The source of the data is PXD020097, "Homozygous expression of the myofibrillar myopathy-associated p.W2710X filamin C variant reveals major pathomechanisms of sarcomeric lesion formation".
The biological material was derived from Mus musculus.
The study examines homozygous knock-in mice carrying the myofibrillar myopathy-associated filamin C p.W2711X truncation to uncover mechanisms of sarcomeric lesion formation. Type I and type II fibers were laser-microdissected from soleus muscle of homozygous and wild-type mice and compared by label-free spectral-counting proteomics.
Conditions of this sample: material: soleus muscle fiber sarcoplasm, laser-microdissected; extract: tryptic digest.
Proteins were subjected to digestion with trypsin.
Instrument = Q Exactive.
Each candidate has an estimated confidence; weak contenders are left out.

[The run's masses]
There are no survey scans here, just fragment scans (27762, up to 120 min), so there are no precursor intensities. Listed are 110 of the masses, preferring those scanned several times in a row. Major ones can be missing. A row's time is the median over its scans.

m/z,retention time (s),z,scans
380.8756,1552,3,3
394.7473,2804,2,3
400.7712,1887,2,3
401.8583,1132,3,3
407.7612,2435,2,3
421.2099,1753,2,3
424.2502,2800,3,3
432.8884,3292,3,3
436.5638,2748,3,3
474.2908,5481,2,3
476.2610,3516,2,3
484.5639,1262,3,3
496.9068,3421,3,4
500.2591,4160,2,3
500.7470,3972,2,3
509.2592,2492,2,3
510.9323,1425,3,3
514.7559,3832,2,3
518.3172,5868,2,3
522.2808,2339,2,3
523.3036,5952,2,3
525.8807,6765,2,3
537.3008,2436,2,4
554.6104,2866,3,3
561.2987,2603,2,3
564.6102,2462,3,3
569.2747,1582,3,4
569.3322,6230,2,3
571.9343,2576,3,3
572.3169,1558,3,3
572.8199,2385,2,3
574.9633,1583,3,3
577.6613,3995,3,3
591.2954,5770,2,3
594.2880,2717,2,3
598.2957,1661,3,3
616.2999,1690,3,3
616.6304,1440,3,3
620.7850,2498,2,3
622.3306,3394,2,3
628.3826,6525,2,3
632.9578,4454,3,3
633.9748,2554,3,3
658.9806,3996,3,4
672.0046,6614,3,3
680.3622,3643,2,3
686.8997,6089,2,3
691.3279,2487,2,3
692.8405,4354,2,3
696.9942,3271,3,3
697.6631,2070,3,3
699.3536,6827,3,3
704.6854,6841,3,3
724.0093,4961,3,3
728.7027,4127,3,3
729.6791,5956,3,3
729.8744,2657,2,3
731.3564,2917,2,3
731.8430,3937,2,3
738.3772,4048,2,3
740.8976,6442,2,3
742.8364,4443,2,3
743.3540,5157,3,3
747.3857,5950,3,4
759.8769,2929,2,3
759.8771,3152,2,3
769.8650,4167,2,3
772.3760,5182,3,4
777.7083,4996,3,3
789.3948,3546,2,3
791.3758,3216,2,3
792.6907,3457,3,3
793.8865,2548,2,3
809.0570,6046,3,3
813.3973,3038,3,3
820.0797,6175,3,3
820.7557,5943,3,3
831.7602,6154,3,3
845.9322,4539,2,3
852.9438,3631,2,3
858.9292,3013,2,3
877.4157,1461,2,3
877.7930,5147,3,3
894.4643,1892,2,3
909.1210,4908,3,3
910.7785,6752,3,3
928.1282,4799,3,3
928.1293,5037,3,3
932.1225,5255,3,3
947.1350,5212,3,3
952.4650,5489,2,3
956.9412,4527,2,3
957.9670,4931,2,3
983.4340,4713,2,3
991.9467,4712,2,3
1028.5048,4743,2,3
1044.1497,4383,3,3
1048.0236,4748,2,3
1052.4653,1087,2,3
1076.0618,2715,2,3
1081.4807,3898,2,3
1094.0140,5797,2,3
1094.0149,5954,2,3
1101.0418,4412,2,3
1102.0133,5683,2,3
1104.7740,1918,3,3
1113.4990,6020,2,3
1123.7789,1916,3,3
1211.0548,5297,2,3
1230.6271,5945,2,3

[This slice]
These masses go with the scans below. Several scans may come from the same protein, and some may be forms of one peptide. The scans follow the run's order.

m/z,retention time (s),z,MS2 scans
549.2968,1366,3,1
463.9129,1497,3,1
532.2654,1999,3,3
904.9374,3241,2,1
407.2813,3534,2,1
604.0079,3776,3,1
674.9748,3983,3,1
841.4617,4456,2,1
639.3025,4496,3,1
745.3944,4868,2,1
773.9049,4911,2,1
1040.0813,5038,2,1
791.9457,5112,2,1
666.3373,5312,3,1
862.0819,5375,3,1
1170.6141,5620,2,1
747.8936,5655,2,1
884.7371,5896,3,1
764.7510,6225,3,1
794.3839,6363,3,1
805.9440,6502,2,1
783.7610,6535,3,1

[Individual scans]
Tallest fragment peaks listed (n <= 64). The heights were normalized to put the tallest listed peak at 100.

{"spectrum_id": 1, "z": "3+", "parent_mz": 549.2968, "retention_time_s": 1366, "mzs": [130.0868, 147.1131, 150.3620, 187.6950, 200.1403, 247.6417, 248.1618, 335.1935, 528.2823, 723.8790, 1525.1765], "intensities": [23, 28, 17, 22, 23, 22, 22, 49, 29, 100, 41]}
Hits: {"AKAEQAKEEIAAASTK": "90%"}
From: Triadin (Trdn, E9Q9K5)
Annotation: {"147.1131": "y1", "248.1618": "y2", "335.1935": "y3", "723.8790": "y14²⁺", "200.1403": "b2", "528.2823": "b5", "130.0868": "y1-NH3"}

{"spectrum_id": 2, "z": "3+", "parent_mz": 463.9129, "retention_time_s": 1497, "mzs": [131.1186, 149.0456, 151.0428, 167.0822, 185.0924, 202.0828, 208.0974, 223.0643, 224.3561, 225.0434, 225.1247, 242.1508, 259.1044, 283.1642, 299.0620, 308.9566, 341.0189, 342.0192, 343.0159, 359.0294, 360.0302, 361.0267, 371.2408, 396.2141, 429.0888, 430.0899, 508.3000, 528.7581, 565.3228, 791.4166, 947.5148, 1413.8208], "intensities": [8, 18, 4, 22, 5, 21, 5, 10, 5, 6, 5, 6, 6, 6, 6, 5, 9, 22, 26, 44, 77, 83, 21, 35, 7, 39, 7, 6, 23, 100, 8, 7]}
Hits: {"LQNSGVPEGHPVR": "99%"}
From: Myopalladin (Mypn, Q5DTJ9)
Annotation: {"371.2408": "y3", "508.3000": "y4", "565.3228": "y5", "283.1642": "y5²⁺", "791.4166": "y7", "396.2141": "y7²⁺", "947.5148": "y9", "242.1508": "b2", "225.1247": "b2-NH3", "259.1044": "int NSG"}

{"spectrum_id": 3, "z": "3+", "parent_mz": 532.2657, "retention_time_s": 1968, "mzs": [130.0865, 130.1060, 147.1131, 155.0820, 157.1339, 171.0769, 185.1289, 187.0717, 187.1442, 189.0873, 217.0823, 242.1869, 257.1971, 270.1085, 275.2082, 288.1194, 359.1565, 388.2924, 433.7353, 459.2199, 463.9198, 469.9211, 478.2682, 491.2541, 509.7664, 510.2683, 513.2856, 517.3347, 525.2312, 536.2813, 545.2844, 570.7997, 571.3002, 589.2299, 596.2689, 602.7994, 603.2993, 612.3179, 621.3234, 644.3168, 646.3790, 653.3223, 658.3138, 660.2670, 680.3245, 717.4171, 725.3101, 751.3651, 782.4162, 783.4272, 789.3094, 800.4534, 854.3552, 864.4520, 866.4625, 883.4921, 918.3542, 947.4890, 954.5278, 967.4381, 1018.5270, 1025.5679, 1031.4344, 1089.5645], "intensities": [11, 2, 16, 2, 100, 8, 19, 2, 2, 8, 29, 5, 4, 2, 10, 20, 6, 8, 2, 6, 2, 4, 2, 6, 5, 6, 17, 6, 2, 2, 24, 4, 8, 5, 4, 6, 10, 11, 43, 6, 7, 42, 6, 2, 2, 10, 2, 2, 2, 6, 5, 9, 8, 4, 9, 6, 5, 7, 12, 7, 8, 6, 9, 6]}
Hits: none found

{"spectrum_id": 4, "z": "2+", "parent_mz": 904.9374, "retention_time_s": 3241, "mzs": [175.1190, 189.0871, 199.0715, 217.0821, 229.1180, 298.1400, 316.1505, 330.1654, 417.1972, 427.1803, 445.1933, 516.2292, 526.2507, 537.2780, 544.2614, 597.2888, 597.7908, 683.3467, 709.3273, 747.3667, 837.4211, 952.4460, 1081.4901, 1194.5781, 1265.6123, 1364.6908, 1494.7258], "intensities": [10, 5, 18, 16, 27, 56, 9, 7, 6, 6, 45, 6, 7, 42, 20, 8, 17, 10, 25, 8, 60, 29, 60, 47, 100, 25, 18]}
Hits: {"DTVEVALEDKGDNTFR": "99%"}
From: Filamin-C (Flnc, Q8VHX6)
Annotation: {"175.1190": "y1", "537.2780": "y4", "709.3273": "y6", "837.4211": "y7", "952.4460": "y8", "1081.4901": "y9", "1194.5781": "y10", "597.7908": "y10²⁺", "1265.6123": "y11", "1364.6908": "y12", "747.3667": "y13²⁺", "217.0821": "b2", "316.1505": "b3", "445.1933": "b4", "544.2614": "b5", "199.0715": "b2-H2O", "298.1400": "b3-H2O", "427.1803": "b4-H2O", "526.2507": "b5-H2O", "597.2888": "b6-H2O", "189.0871": "a2", "417.1972": "a4", "229.1180": "int VE", "330.1654": "int TVE"}

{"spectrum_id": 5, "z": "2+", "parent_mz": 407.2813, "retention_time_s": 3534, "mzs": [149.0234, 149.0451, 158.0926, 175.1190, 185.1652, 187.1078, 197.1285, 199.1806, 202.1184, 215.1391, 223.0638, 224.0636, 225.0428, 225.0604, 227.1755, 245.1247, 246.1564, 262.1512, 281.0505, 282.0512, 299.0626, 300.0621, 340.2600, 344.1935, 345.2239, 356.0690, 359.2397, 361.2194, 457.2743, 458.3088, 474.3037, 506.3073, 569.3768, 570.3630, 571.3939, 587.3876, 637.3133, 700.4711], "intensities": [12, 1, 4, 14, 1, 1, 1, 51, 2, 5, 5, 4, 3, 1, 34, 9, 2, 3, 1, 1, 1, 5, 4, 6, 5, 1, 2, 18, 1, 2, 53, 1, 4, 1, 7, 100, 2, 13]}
Hits: {"LLILVSR": "99%"}
From: C->U-editing enzyme APOBEC-2 (Apobec2, Q9WV35)
Annotation: {"175.1190": "y1", "262.1512": "y2", "361.2194": "y3", "474.3037": "y4", "587.3876": "y5", "700.4711": "y6", "227.1755": "b2", "340.2600": "b3", "158.0926": "y1-NH3", "245.1247": "y2-NH3", "344.1935": "y3-NH3", "457.2743": "y4-NH3", "569.3768": "y5-H2O", "570.3630": "y5-NH3", "199.1806": "a2", "187.1078": "int VS"}

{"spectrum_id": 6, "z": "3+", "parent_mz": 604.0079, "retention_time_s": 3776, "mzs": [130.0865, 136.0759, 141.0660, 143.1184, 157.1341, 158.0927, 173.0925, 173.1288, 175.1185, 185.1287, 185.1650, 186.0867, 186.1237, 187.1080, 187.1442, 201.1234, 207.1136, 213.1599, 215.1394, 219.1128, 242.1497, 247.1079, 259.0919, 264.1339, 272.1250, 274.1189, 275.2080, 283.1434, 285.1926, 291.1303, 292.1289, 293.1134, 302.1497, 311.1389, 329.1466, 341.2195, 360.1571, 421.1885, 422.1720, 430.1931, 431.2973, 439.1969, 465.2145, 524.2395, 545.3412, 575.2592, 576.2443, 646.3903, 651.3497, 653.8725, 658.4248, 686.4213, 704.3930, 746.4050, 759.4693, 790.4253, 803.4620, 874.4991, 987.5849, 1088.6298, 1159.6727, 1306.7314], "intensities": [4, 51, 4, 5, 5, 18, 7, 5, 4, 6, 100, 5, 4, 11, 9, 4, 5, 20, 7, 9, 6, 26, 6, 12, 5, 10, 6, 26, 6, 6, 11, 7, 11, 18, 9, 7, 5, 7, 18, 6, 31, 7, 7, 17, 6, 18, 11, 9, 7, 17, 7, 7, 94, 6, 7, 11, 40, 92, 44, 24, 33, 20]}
Hits: {"VIQYFATIAATGDLAKK": "99%"}
From: Myosin-3 (Myh3, P13541)
Annotation: {"275.2080": "y2", "803.4620": "y8", "874.4991": "y9", "987.5849": "y10", "1088.6298": "y11", "1159.6727": "y12", "1306.7314": "y13", "653.8725": "y13²⁺", "213.1599": "b2", "341.2195": "b3", "651.3497": "b5", "130.0865": "y1-NH3", "790.4253": "y15-H2O²⁺", "185.1650": "a2", "157.1341": "int IA-CO", "173.0925": "int AT", "185.1287": "int IA", "187.1442": "int TI-CO", "215.1394": "int TI", "219.1128": "int FA", "242.1497": "int IQ", "264.1339": "int QY-CO", "283.1434": "int YF-CO", "292.1289": "int QY", "311.1389": "int YF", "439.1969": "int QYF", "136.0759": "immonium Y"}

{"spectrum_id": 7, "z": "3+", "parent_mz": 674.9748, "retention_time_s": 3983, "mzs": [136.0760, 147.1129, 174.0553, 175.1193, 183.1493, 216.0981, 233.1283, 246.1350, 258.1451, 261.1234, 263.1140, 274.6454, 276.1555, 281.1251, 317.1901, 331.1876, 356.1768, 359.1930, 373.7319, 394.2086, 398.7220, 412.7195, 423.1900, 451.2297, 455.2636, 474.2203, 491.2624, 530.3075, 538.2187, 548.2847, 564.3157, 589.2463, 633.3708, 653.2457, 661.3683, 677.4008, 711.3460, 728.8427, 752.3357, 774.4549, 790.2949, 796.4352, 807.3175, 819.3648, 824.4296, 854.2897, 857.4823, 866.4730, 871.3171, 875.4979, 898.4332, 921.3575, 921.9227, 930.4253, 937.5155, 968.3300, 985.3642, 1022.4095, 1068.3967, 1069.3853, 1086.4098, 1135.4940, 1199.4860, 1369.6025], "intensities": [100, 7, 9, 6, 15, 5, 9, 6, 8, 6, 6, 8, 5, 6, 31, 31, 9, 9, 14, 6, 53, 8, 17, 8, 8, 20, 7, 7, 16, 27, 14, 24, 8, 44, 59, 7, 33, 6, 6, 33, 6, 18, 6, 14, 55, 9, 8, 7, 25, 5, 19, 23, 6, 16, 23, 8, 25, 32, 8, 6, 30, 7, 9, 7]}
Hits: unidentified

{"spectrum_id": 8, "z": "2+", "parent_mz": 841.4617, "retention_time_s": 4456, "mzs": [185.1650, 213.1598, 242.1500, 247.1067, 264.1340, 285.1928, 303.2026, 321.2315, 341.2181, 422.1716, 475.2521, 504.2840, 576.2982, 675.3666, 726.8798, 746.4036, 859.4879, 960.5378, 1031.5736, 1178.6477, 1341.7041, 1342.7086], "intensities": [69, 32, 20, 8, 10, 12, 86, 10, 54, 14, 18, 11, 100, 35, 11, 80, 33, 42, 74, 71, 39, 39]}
Against scan 6, this peptide measures about 128.09 Da lighter. The peaks in common include that scan's b2 and b3. Shifted by that mass: that scan's y8 to 675.3666 (y7 here), y9 to 746.4036 (y8 here), y10 to 859.4879 (y9 here), y11 to 960.5378 (y10 here), y12 to 1031.5736 (y11 here).
Hits: {"VIQYFATIAATGDLAK": "99%"}
From: Myosin-3 (Myh3, P13541)
Annotation: {"675.3666": "y7", "746.4036": "y8", "859.4879": "y9", "960.5378": "y10", "1031.5736": "y11", "1178.6477": "y12", "1341.7041": "y13", "213.1598": "b2", "341.2181": "b3", "504.2840": "b4", "185.1650": "a2", "242.1500": "int IQ", "1342.7086": "y13 isotope"}

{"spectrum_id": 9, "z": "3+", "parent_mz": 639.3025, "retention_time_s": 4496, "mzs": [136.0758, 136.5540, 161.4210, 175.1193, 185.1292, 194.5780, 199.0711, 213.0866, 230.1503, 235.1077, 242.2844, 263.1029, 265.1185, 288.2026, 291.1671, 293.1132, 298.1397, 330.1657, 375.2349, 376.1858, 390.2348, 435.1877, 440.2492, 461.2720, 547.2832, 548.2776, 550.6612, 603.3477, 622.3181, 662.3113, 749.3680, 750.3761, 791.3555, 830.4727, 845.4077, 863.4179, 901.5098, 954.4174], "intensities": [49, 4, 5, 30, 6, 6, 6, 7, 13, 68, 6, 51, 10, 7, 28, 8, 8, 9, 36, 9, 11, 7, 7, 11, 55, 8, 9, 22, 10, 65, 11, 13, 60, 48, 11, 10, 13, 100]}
Hits: {"FASEIVDTVYEDGDSIR": "98%"}
From: Collagen alpha-3(VI) chain (Col6a3, E9PWQ3)
Annotation: {"175.1193": "y1", "288.2026": "y2", "375.2349": "y3", "547.2832": "y5", "662.3113": "y6", "791.3555": "y7", "954.4174": "y8", "435.1877": "b4", "548.2776": "b5", "863.4179": "b8", "845.4077": "b8-H2O", "265.1185": "int YE-CO", "293.1132": "int YE", "330.1657": "int SEI", "136.0758": "immonium Y"}

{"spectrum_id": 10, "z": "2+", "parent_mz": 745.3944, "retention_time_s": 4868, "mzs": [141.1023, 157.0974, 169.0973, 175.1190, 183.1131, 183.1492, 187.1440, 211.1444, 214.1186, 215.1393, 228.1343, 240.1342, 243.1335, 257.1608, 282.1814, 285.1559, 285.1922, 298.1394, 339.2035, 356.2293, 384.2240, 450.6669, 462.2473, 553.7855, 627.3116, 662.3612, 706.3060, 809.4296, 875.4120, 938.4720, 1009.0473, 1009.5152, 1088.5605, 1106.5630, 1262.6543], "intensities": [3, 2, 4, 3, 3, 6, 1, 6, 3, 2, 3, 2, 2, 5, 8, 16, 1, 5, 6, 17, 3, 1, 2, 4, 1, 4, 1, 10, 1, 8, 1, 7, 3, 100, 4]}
Hits: {"GVAGVPAEFSIWTR": "99%"}
From: Filamin-C (Flnc, Q8VHX6)
Annotation: {"175.1190": "y1", "462.2473": "y3", "662.3612": "y5", "809.4296": "y6", "938.4720": "y7", "1009.5152": "y8", "1106.5630": "y9", "553.7855": "y9²⁺", "1262.6543": "y11", "157.0974": "b2", "228.1343": "b3", "285.1559": "b4", "384.2240": "b5", "1088.5605": "y9-H2O", "257.1608": "a4", "356.2293": "a5", "141.1023": "int PA-CO", "169.0973": "int PA", "298.1394": "int PAE"}

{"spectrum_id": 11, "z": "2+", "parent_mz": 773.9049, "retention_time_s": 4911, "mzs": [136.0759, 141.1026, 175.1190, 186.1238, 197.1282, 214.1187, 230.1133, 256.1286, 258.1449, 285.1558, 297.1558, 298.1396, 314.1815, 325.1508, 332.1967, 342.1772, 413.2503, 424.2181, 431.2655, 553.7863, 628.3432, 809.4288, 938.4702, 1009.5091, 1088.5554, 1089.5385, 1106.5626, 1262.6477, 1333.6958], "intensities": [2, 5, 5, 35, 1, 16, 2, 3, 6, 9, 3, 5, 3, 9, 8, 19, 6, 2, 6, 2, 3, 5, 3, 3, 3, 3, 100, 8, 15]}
Against scan 10, the neutral mass is about 57.02 Da heavier. Shared peaks include scan 10's y1, y6, y7, y8, y9, y9²⁺ and y11. Moved by the same mass: that scan's b2 to 214.1187, b3 to 285.1558, b4 to 342.1772.
Hits: {"[Carbamidomethyl]-GVAGVPAEFSIWTR": "60%"}
From: Filamin-C (Flnc, Q8VHX6), if the peptide is right
Annotation: {"175.1190": "y1", "809.4288": "y6", "938.4702": "y7", "1009.5091": "y8", "1106.5626": "y9", "553.7863": "y9²⁺", "1262.6477": "y11", "1333.6958": "y12", "214.1187": "b2", "285.1558": "b3", "342.1772": "b4", "1088.5554": "y9-H2O", "1089.5385": "y9-NH3", "186.1238": "a2", "314.1815": "a4", "197.1282": "int VP", "298.1396": "int PAE"}

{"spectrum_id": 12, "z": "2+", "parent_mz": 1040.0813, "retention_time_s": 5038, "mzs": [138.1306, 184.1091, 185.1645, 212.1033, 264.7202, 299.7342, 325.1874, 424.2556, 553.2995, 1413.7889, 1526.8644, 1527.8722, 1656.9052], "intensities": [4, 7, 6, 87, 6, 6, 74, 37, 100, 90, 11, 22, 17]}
Hits: {"[Carbamidomethyl]-PGIVELPTLEELKVEEVK": "40%"}
From: NADH dehydrogenase [ubiquinone] 1 alpha subcomplex subunit 8 (Ndufa8, Q9DCJ5), if the peptide is right
Annotation: {"1413.7889": "y12", "1526.8644": "y13", "212.1033": "b2", "325.1874": "b3", "424.2556": "b4", "553.2995": "b5", "184.1091": "a2"}

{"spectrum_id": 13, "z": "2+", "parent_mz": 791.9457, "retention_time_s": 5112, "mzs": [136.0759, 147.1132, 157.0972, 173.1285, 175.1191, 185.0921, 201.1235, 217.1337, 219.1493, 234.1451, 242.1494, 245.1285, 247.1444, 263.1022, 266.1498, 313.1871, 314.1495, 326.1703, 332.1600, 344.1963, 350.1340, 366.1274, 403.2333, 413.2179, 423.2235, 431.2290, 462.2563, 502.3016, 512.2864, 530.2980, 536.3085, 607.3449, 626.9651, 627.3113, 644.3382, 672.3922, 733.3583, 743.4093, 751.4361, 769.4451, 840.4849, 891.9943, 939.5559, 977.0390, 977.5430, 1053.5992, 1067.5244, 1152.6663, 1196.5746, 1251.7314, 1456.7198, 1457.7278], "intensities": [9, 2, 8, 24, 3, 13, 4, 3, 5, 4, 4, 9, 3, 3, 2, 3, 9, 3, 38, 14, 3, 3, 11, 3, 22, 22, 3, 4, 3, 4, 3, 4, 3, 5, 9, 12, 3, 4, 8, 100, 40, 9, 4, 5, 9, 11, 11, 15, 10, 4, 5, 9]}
Hits: {"SPFVVNVAPPLDLSK": "99%"}
From: Filamin-C (Flnc, Q8VHX6)
Annotation: {"147.1132": "y1", "234.1451": "y2", "462.2563": "y4", "672.3922": "y6", "769.4451": "y7", "840.4849": "y8", "939.5559": "y9", "1053.5992": "y10", "1152.6663": "y11", "1251.7314": "y12", "185.0921": "b2", "332.1600": "b3", "431.2290": "b4", "530.2980": "b5", "644.3382": "b6", "743.4093": "b7", "751.4361": "y7-H2O", "314.1495": "b3-H2O", "413.2179": "b4-H2O", "512.2864": "b5-H2O", "627.3113": "b6-NH3", "157.0972": "a2", "403.2333": "a4", "502.3016": "a5", "173.1285": "int LS-CO", "201.1235": "int LS", "217.1337": "int PF-CO", "219.1493": "int FV-CO", "245.1285": "int PF", "247.1444": "int FV", "266.1498": "int APP", "313.1871": "int VVN", "326.1703": "int PLD", "344.1963": "int PFV", "423.2235": "int PPLD", "536.3085": "int PPLDL"}

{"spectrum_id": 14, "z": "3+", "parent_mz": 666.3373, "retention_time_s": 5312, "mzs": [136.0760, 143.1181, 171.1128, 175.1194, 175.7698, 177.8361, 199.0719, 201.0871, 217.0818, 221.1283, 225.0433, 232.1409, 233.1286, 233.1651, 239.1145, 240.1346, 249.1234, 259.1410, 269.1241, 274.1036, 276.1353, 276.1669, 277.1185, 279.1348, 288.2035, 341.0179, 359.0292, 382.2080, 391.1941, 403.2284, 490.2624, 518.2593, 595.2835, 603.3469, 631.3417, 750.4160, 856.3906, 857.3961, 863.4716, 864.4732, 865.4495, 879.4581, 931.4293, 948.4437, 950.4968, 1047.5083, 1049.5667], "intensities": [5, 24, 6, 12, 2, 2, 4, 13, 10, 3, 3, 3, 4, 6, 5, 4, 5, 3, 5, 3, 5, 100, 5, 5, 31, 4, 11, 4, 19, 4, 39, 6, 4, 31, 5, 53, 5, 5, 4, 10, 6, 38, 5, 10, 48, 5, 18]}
Hits: {"GLSEGQTFQVAEFIVDTR": "99%"}
From: Filamin-C (Flnc, Q8VHX6)
Annotation: {"175.1194": "y1", "276.1669": "y2", "391.1941": "y3", "490.2624": "y4", "603.3469": "y5", "750.4160": "y6", "879.4581": "y7", "950.4968": "y8", "1049.5667": "y9", "171.1128": "b2", "948.4437": "b9", "1047.5083": "b10", "259.1410": "y2-NH3", "240.1346": "b3-H2O", "143.1181": "a2", "199.0719": "int SE-H2O", "201.0871": "int AE", "217.0818": "int SE", "221.1283": "int TF-CO", "249.1234": "int TF", "274.1036": "int SEG", "276.1353": "int FQ", "277.1185": "int EF"}

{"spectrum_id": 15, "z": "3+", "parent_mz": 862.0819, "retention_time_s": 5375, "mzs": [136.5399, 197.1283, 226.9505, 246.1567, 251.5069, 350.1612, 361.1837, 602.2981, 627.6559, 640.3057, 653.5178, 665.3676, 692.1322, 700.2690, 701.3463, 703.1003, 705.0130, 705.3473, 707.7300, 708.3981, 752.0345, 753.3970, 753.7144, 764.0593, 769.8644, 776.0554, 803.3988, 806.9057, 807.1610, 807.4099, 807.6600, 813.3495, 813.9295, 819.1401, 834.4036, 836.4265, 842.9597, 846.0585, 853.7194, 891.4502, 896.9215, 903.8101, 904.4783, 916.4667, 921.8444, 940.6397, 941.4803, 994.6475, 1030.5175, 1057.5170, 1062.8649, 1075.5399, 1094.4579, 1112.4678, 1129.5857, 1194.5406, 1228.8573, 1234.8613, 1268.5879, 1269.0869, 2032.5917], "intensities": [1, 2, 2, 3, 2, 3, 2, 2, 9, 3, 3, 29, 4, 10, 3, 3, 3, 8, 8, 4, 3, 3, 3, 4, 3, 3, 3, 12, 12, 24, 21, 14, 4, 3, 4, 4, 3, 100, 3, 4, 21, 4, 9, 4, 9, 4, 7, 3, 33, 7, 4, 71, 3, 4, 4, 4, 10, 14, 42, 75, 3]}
Hits: {"[Carbamidomethyl]-FNDEHIPDSPFVVPVASLSDDAR": "35%"}
From: Filamin-C (Flnc, Q8VHX6), if the peptide is right
Annotation: {"246.1567": "y2", "361.1837": "y3", "834.4036": "y8", "1030.5175": "y10", "1129.5857": "y11", "700.2690": "b5", "813.3495": "b6", "1112.4678": "b9", "1094.4579": "b9-H2O"}

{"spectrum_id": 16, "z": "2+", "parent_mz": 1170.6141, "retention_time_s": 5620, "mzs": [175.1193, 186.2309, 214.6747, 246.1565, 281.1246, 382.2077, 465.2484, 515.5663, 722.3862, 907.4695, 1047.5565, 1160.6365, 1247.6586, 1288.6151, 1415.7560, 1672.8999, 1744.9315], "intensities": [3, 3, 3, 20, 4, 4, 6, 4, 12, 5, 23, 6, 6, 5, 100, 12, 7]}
Hits: {"ASGPGLNASGIPASLPVEFTIDAR": "90%"}
From: Filamin-C (Flnc, Q8VHX6)
Annotation: {"175.1193": "y1", "246.1565": "y2", "722.3862": "y6", "1047.5565": "y9", "1160.6365": "y10", "1247.6586": "y11", "1415.7560": "y13", "1672.8999": "y16", "465.2484": "b6-H2O", "907.4695": "b11-H2O", "382.2077": "int PGLN"}

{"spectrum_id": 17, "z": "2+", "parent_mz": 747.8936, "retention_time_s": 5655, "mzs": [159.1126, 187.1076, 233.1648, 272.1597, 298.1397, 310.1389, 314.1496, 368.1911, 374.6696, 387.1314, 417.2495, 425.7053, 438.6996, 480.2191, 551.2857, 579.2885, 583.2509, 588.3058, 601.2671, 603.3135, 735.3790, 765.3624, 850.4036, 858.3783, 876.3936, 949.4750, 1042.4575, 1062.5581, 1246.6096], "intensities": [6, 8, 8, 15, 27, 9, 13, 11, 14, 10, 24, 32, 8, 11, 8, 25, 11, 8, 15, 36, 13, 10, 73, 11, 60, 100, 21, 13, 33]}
Hits: {"GAVHDVK[Formyl]DVLDSVL": "40%"}
From: Dermcidin (DCD, P81605, Homo sapiens), a common contaminant, if the peptide is right
Annotation: {"480.2191": "b5", "579.2885": "b6", "735.3790": "b7", "368.1911": "b7²⁺", "850.4036": "b8", "425.7053": "b8²⁺", "949.4750": "b9", "1062.5581": "b10", "1246.6096": "b12-H2O", "159.1126": "int SV-CO", "187.1076": "int SV"}

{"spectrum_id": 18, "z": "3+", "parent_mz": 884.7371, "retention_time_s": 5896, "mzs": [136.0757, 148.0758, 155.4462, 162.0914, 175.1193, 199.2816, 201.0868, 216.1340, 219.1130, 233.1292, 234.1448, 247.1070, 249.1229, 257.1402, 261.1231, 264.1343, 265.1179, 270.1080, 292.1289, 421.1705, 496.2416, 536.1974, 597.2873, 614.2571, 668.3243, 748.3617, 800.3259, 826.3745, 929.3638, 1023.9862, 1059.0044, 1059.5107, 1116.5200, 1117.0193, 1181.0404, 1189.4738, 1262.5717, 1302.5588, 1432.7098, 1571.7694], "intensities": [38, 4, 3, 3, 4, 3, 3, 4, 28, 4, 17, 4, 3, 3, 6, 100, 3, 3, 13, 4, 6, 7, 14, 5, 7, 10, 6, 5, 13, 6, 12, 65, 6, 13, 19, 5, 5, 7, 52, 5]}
Hits: {"[Carbamidomethyl]-AYEDAAEEFHPYIPFFATFDSK": "35%"}
From: Calsequestrin-1 (Casq1, O09165), if the peptide is right
Annotation: {"234.1448": "y2", "496.2416": "y4", "597.2873": "y5", "668.3243": "y6", "1059.5107": "y9", "1432.7098": "y12", "1059.0044": "y18²⁺", "1116.5200": "y19²⁺", "1181.0404": "y20²⁺", "1262.5717": "y21²⁺", "292.1289": "b2", "421.1705": "b3", "536.1974": "b4", "216.1340": "y2-H2O", "264.1343": "a2", "201.0868": "int AE", "219.1130": "int FA", "233.1292": "int PY-CO", "249.1229": "int TF", "261.1231": "int PY", "136.0757": "immonium Y", "1117.0193": "y19²⁺ isotope"}

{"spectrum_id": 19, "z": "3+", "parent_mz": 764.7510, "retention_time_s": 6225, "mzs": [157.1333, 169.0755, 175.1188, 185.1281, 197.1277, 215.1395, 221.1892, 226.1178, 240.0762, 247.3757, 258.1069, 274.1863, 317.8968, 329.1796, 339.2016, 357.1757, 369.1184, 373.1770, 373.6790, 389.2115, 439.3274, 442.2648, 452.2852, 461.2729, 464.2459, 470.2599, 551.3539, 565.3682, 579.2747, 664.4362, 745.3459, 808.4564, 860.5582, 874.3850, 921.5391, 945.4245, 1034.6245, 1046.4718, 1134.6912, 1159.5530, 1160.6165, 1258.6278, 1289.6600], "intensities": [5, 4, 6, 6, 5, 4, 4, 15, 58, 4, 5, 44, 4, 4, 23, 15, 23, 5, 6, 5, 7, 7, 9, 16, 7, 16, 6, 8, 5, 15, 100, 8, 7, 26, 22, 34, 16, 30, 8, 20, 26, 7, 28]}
Hits: {"IAEGVPQLLIVLTAEPSGDDVR": "99%"}
From: Collagen alpha-3(VI) chain (Col6a3, E9PWQ3)
Annotation: {"175.1188": "y1", "274.1863": "y2", "389.2115": "y3", "745.3459": "y7", "373.1770": "y7²⁺", "874.3850": "y8", "945.4245": "y9", "1046.4718": "y10", "1159.5530": "y11", "1258.6278": "y12", "185.1281": "b2", "470.2599": "b5", "808.4564": "b8", "921.5391": "b9", "1034.6245": "b10", "157.1333": "a2", "442.2648": "a5", "197.1277": "int VP", "215.1395": "int LT", "226.1178": "int PQ", "258.1069": "int AEG", "339.2016": "int PQL", "357.1757": "int AEGV", "439.3274": "int LLIV", "452.2852": "int PQLL", "565.3682": "int PQLLI", "664.4362": "int PQLLIV"}

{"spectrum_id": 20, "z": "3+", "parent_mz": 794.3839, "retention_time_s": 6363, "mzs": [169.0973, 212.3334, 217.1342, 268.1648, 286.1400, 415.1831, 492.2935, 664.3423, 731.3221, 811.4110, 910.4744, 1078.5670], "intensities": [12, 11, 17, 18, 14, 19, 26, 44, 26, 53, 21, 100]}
Hits: {"[Carbamidomethyl]-VEESTQVGGDPFPAVFGDFLGR": "40%"}
From: Filamin-C (Flnc, Q8VHX6), if the peptide is right
Annotation: {"492.2935": "y4", "664.3423": "y6", "811.4110": "y7", "910.4744": "y8", "1078.5670": "y10", "286.1400": "b2", "415.1831": "b3", "731.3221": "b6", "169.0973": "int PA", "268.1648": "int PAV"}

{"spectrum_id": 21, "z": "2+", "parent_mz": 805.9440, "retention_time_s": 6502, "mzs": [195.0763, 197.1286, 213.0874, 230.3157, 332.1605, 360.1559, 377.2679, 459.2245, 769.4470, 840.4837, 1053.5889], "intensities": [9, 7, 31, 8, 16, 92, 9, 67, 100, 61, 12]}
Hits: {"[Formyl]-SPFVVNVAPPLDLSK": "40%"}
From: Filamin-C (Flnc, Q8VHX6), if the peptide is right
Annotation: {"769.4470": "y7", "840.4837": "y8", "1053.5889": "y10", "213.0874": "b2", "360.1559": "b3", "459.2245": "b4", "195.0763": "b2-H2O", "332.1605": "a3"}

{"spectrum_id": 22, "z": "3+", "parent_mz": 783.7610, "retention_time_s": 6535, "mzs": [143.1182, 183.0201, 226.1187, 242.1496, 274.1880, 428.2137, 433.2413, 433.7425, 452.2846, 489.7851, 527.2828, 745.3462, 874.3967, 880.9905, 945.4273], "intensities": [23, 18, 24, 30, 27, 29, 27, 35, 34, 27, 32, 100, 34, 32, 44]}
Hits: {"[Carbamidomethyl]-IAEGVPQLLIVLTAEPSGDDVR": "35%"}
From: Collagen alpha-3(VI) chain (Col6a3, E9PWQ3), if the peptide is right
Annotation: {"274.1880": "y2", "745.3462": "y7", "874.3967": "y8", "945.4273": "y9", "242.1496": "b2", "428.2137": "b4", "527.2828": "b5", "143.1182": "a1", "226.1187": "int PQ", "452.2846": "int PQLL"}

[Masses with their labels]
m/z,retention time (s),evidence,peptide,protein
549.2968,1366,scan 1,AKAEQAKEEIAAASTK,Trdn
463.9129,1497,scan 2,LQNSGVPEGHPVR,Mypn
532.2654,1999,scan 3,no label,-
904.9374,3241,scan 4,DTVEVALEDKGDNTFR,Flnc
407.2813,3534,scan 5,LLILVSR,Apobec2
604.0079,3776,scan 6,VIQYFATIAATGDLAKK,Myh3
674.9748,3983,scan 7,no label,-
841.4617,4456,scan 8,VIQYFATIAATGDLAK,Myh3
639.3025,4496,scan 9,FASEIVDTVYEDGDSIR,Col6a3
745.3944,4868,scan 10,GVAGVPAEFSIWTR,Flnc
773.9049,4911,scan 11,[Carbamidomethyl]-GVAGVPAEFSIWTR (uncertain),"Flnc, if the peptide is right"
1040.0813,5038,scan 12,[Carbamidomethyl]-PGIVELPTLEELKVEEVK (only a guess),"Ndufa8, if the peptide is right"
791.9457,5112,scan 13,SPFVVNVAPPLDLSK,Flnc
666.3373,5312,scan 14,GLSEGQTFQVAEFIVDTR,Flnc
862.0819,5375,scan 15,[Carbamidomethyl]-FNDEHIPDSPFVVPVASLSDDAR (only a guess),"Flnc, if the peptide is right"
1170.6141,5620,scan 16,ASGPGLNASGIPASLPVEFTIDAR,Flnc
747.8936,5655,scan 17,GAVHDVK[Formyl]DVLDSVL (only a guess),"DCD of Homo sapiens, a contaminant, if the peptide is right"
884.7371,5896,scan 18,[Carbamidomethyl]-AYEDAAEEFHPYIPFFATFDSK (only a guess),"Casq1, if the peptide is right"
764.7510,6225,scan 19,IAEGVPQLLIVLTAEPSGDDVR,Col6a3
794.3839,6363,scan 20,[Carbamidomethyl]-VEESTQVGGDPFPAVFGDFLGR (only a guess),"Flnc, if the peptide is right"
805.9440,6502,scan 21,[Formyl]-SPFVVNVAPPLDLSK (only a guess),"Flnc, if the peptide is right"
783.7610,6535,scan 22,[Carbamidomethyl]-IAEGVPQLLIVLTAEPSGDDVR (only a guess),"Col6a3, if the peptide is right"

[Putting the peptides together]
- Scans 4, 10, 13, 14 and 16: 5 peptides of Filamin-C (Flnc, Q8VHX6). These scans cover residues 423-438, 955-969, 1545-1568, 2051-2068 and 2328-2341 of its 2726 residues. Scans 11, 15, 20 and 21 may belong here too.
- Scans 6 and 8: 2 peptides of Myosin-3 (Myh3, P13541). These scans cover residues 192-208 of its 1940 residues.
- Scans 9 and 19: 2 peptides of Collagen alpha-3(VI) chain (Col6a3, E9PWQ3). These scans cover residues 1125-1146 and 1658-1674 of its 3284 residues. Scan 22 may belong here too.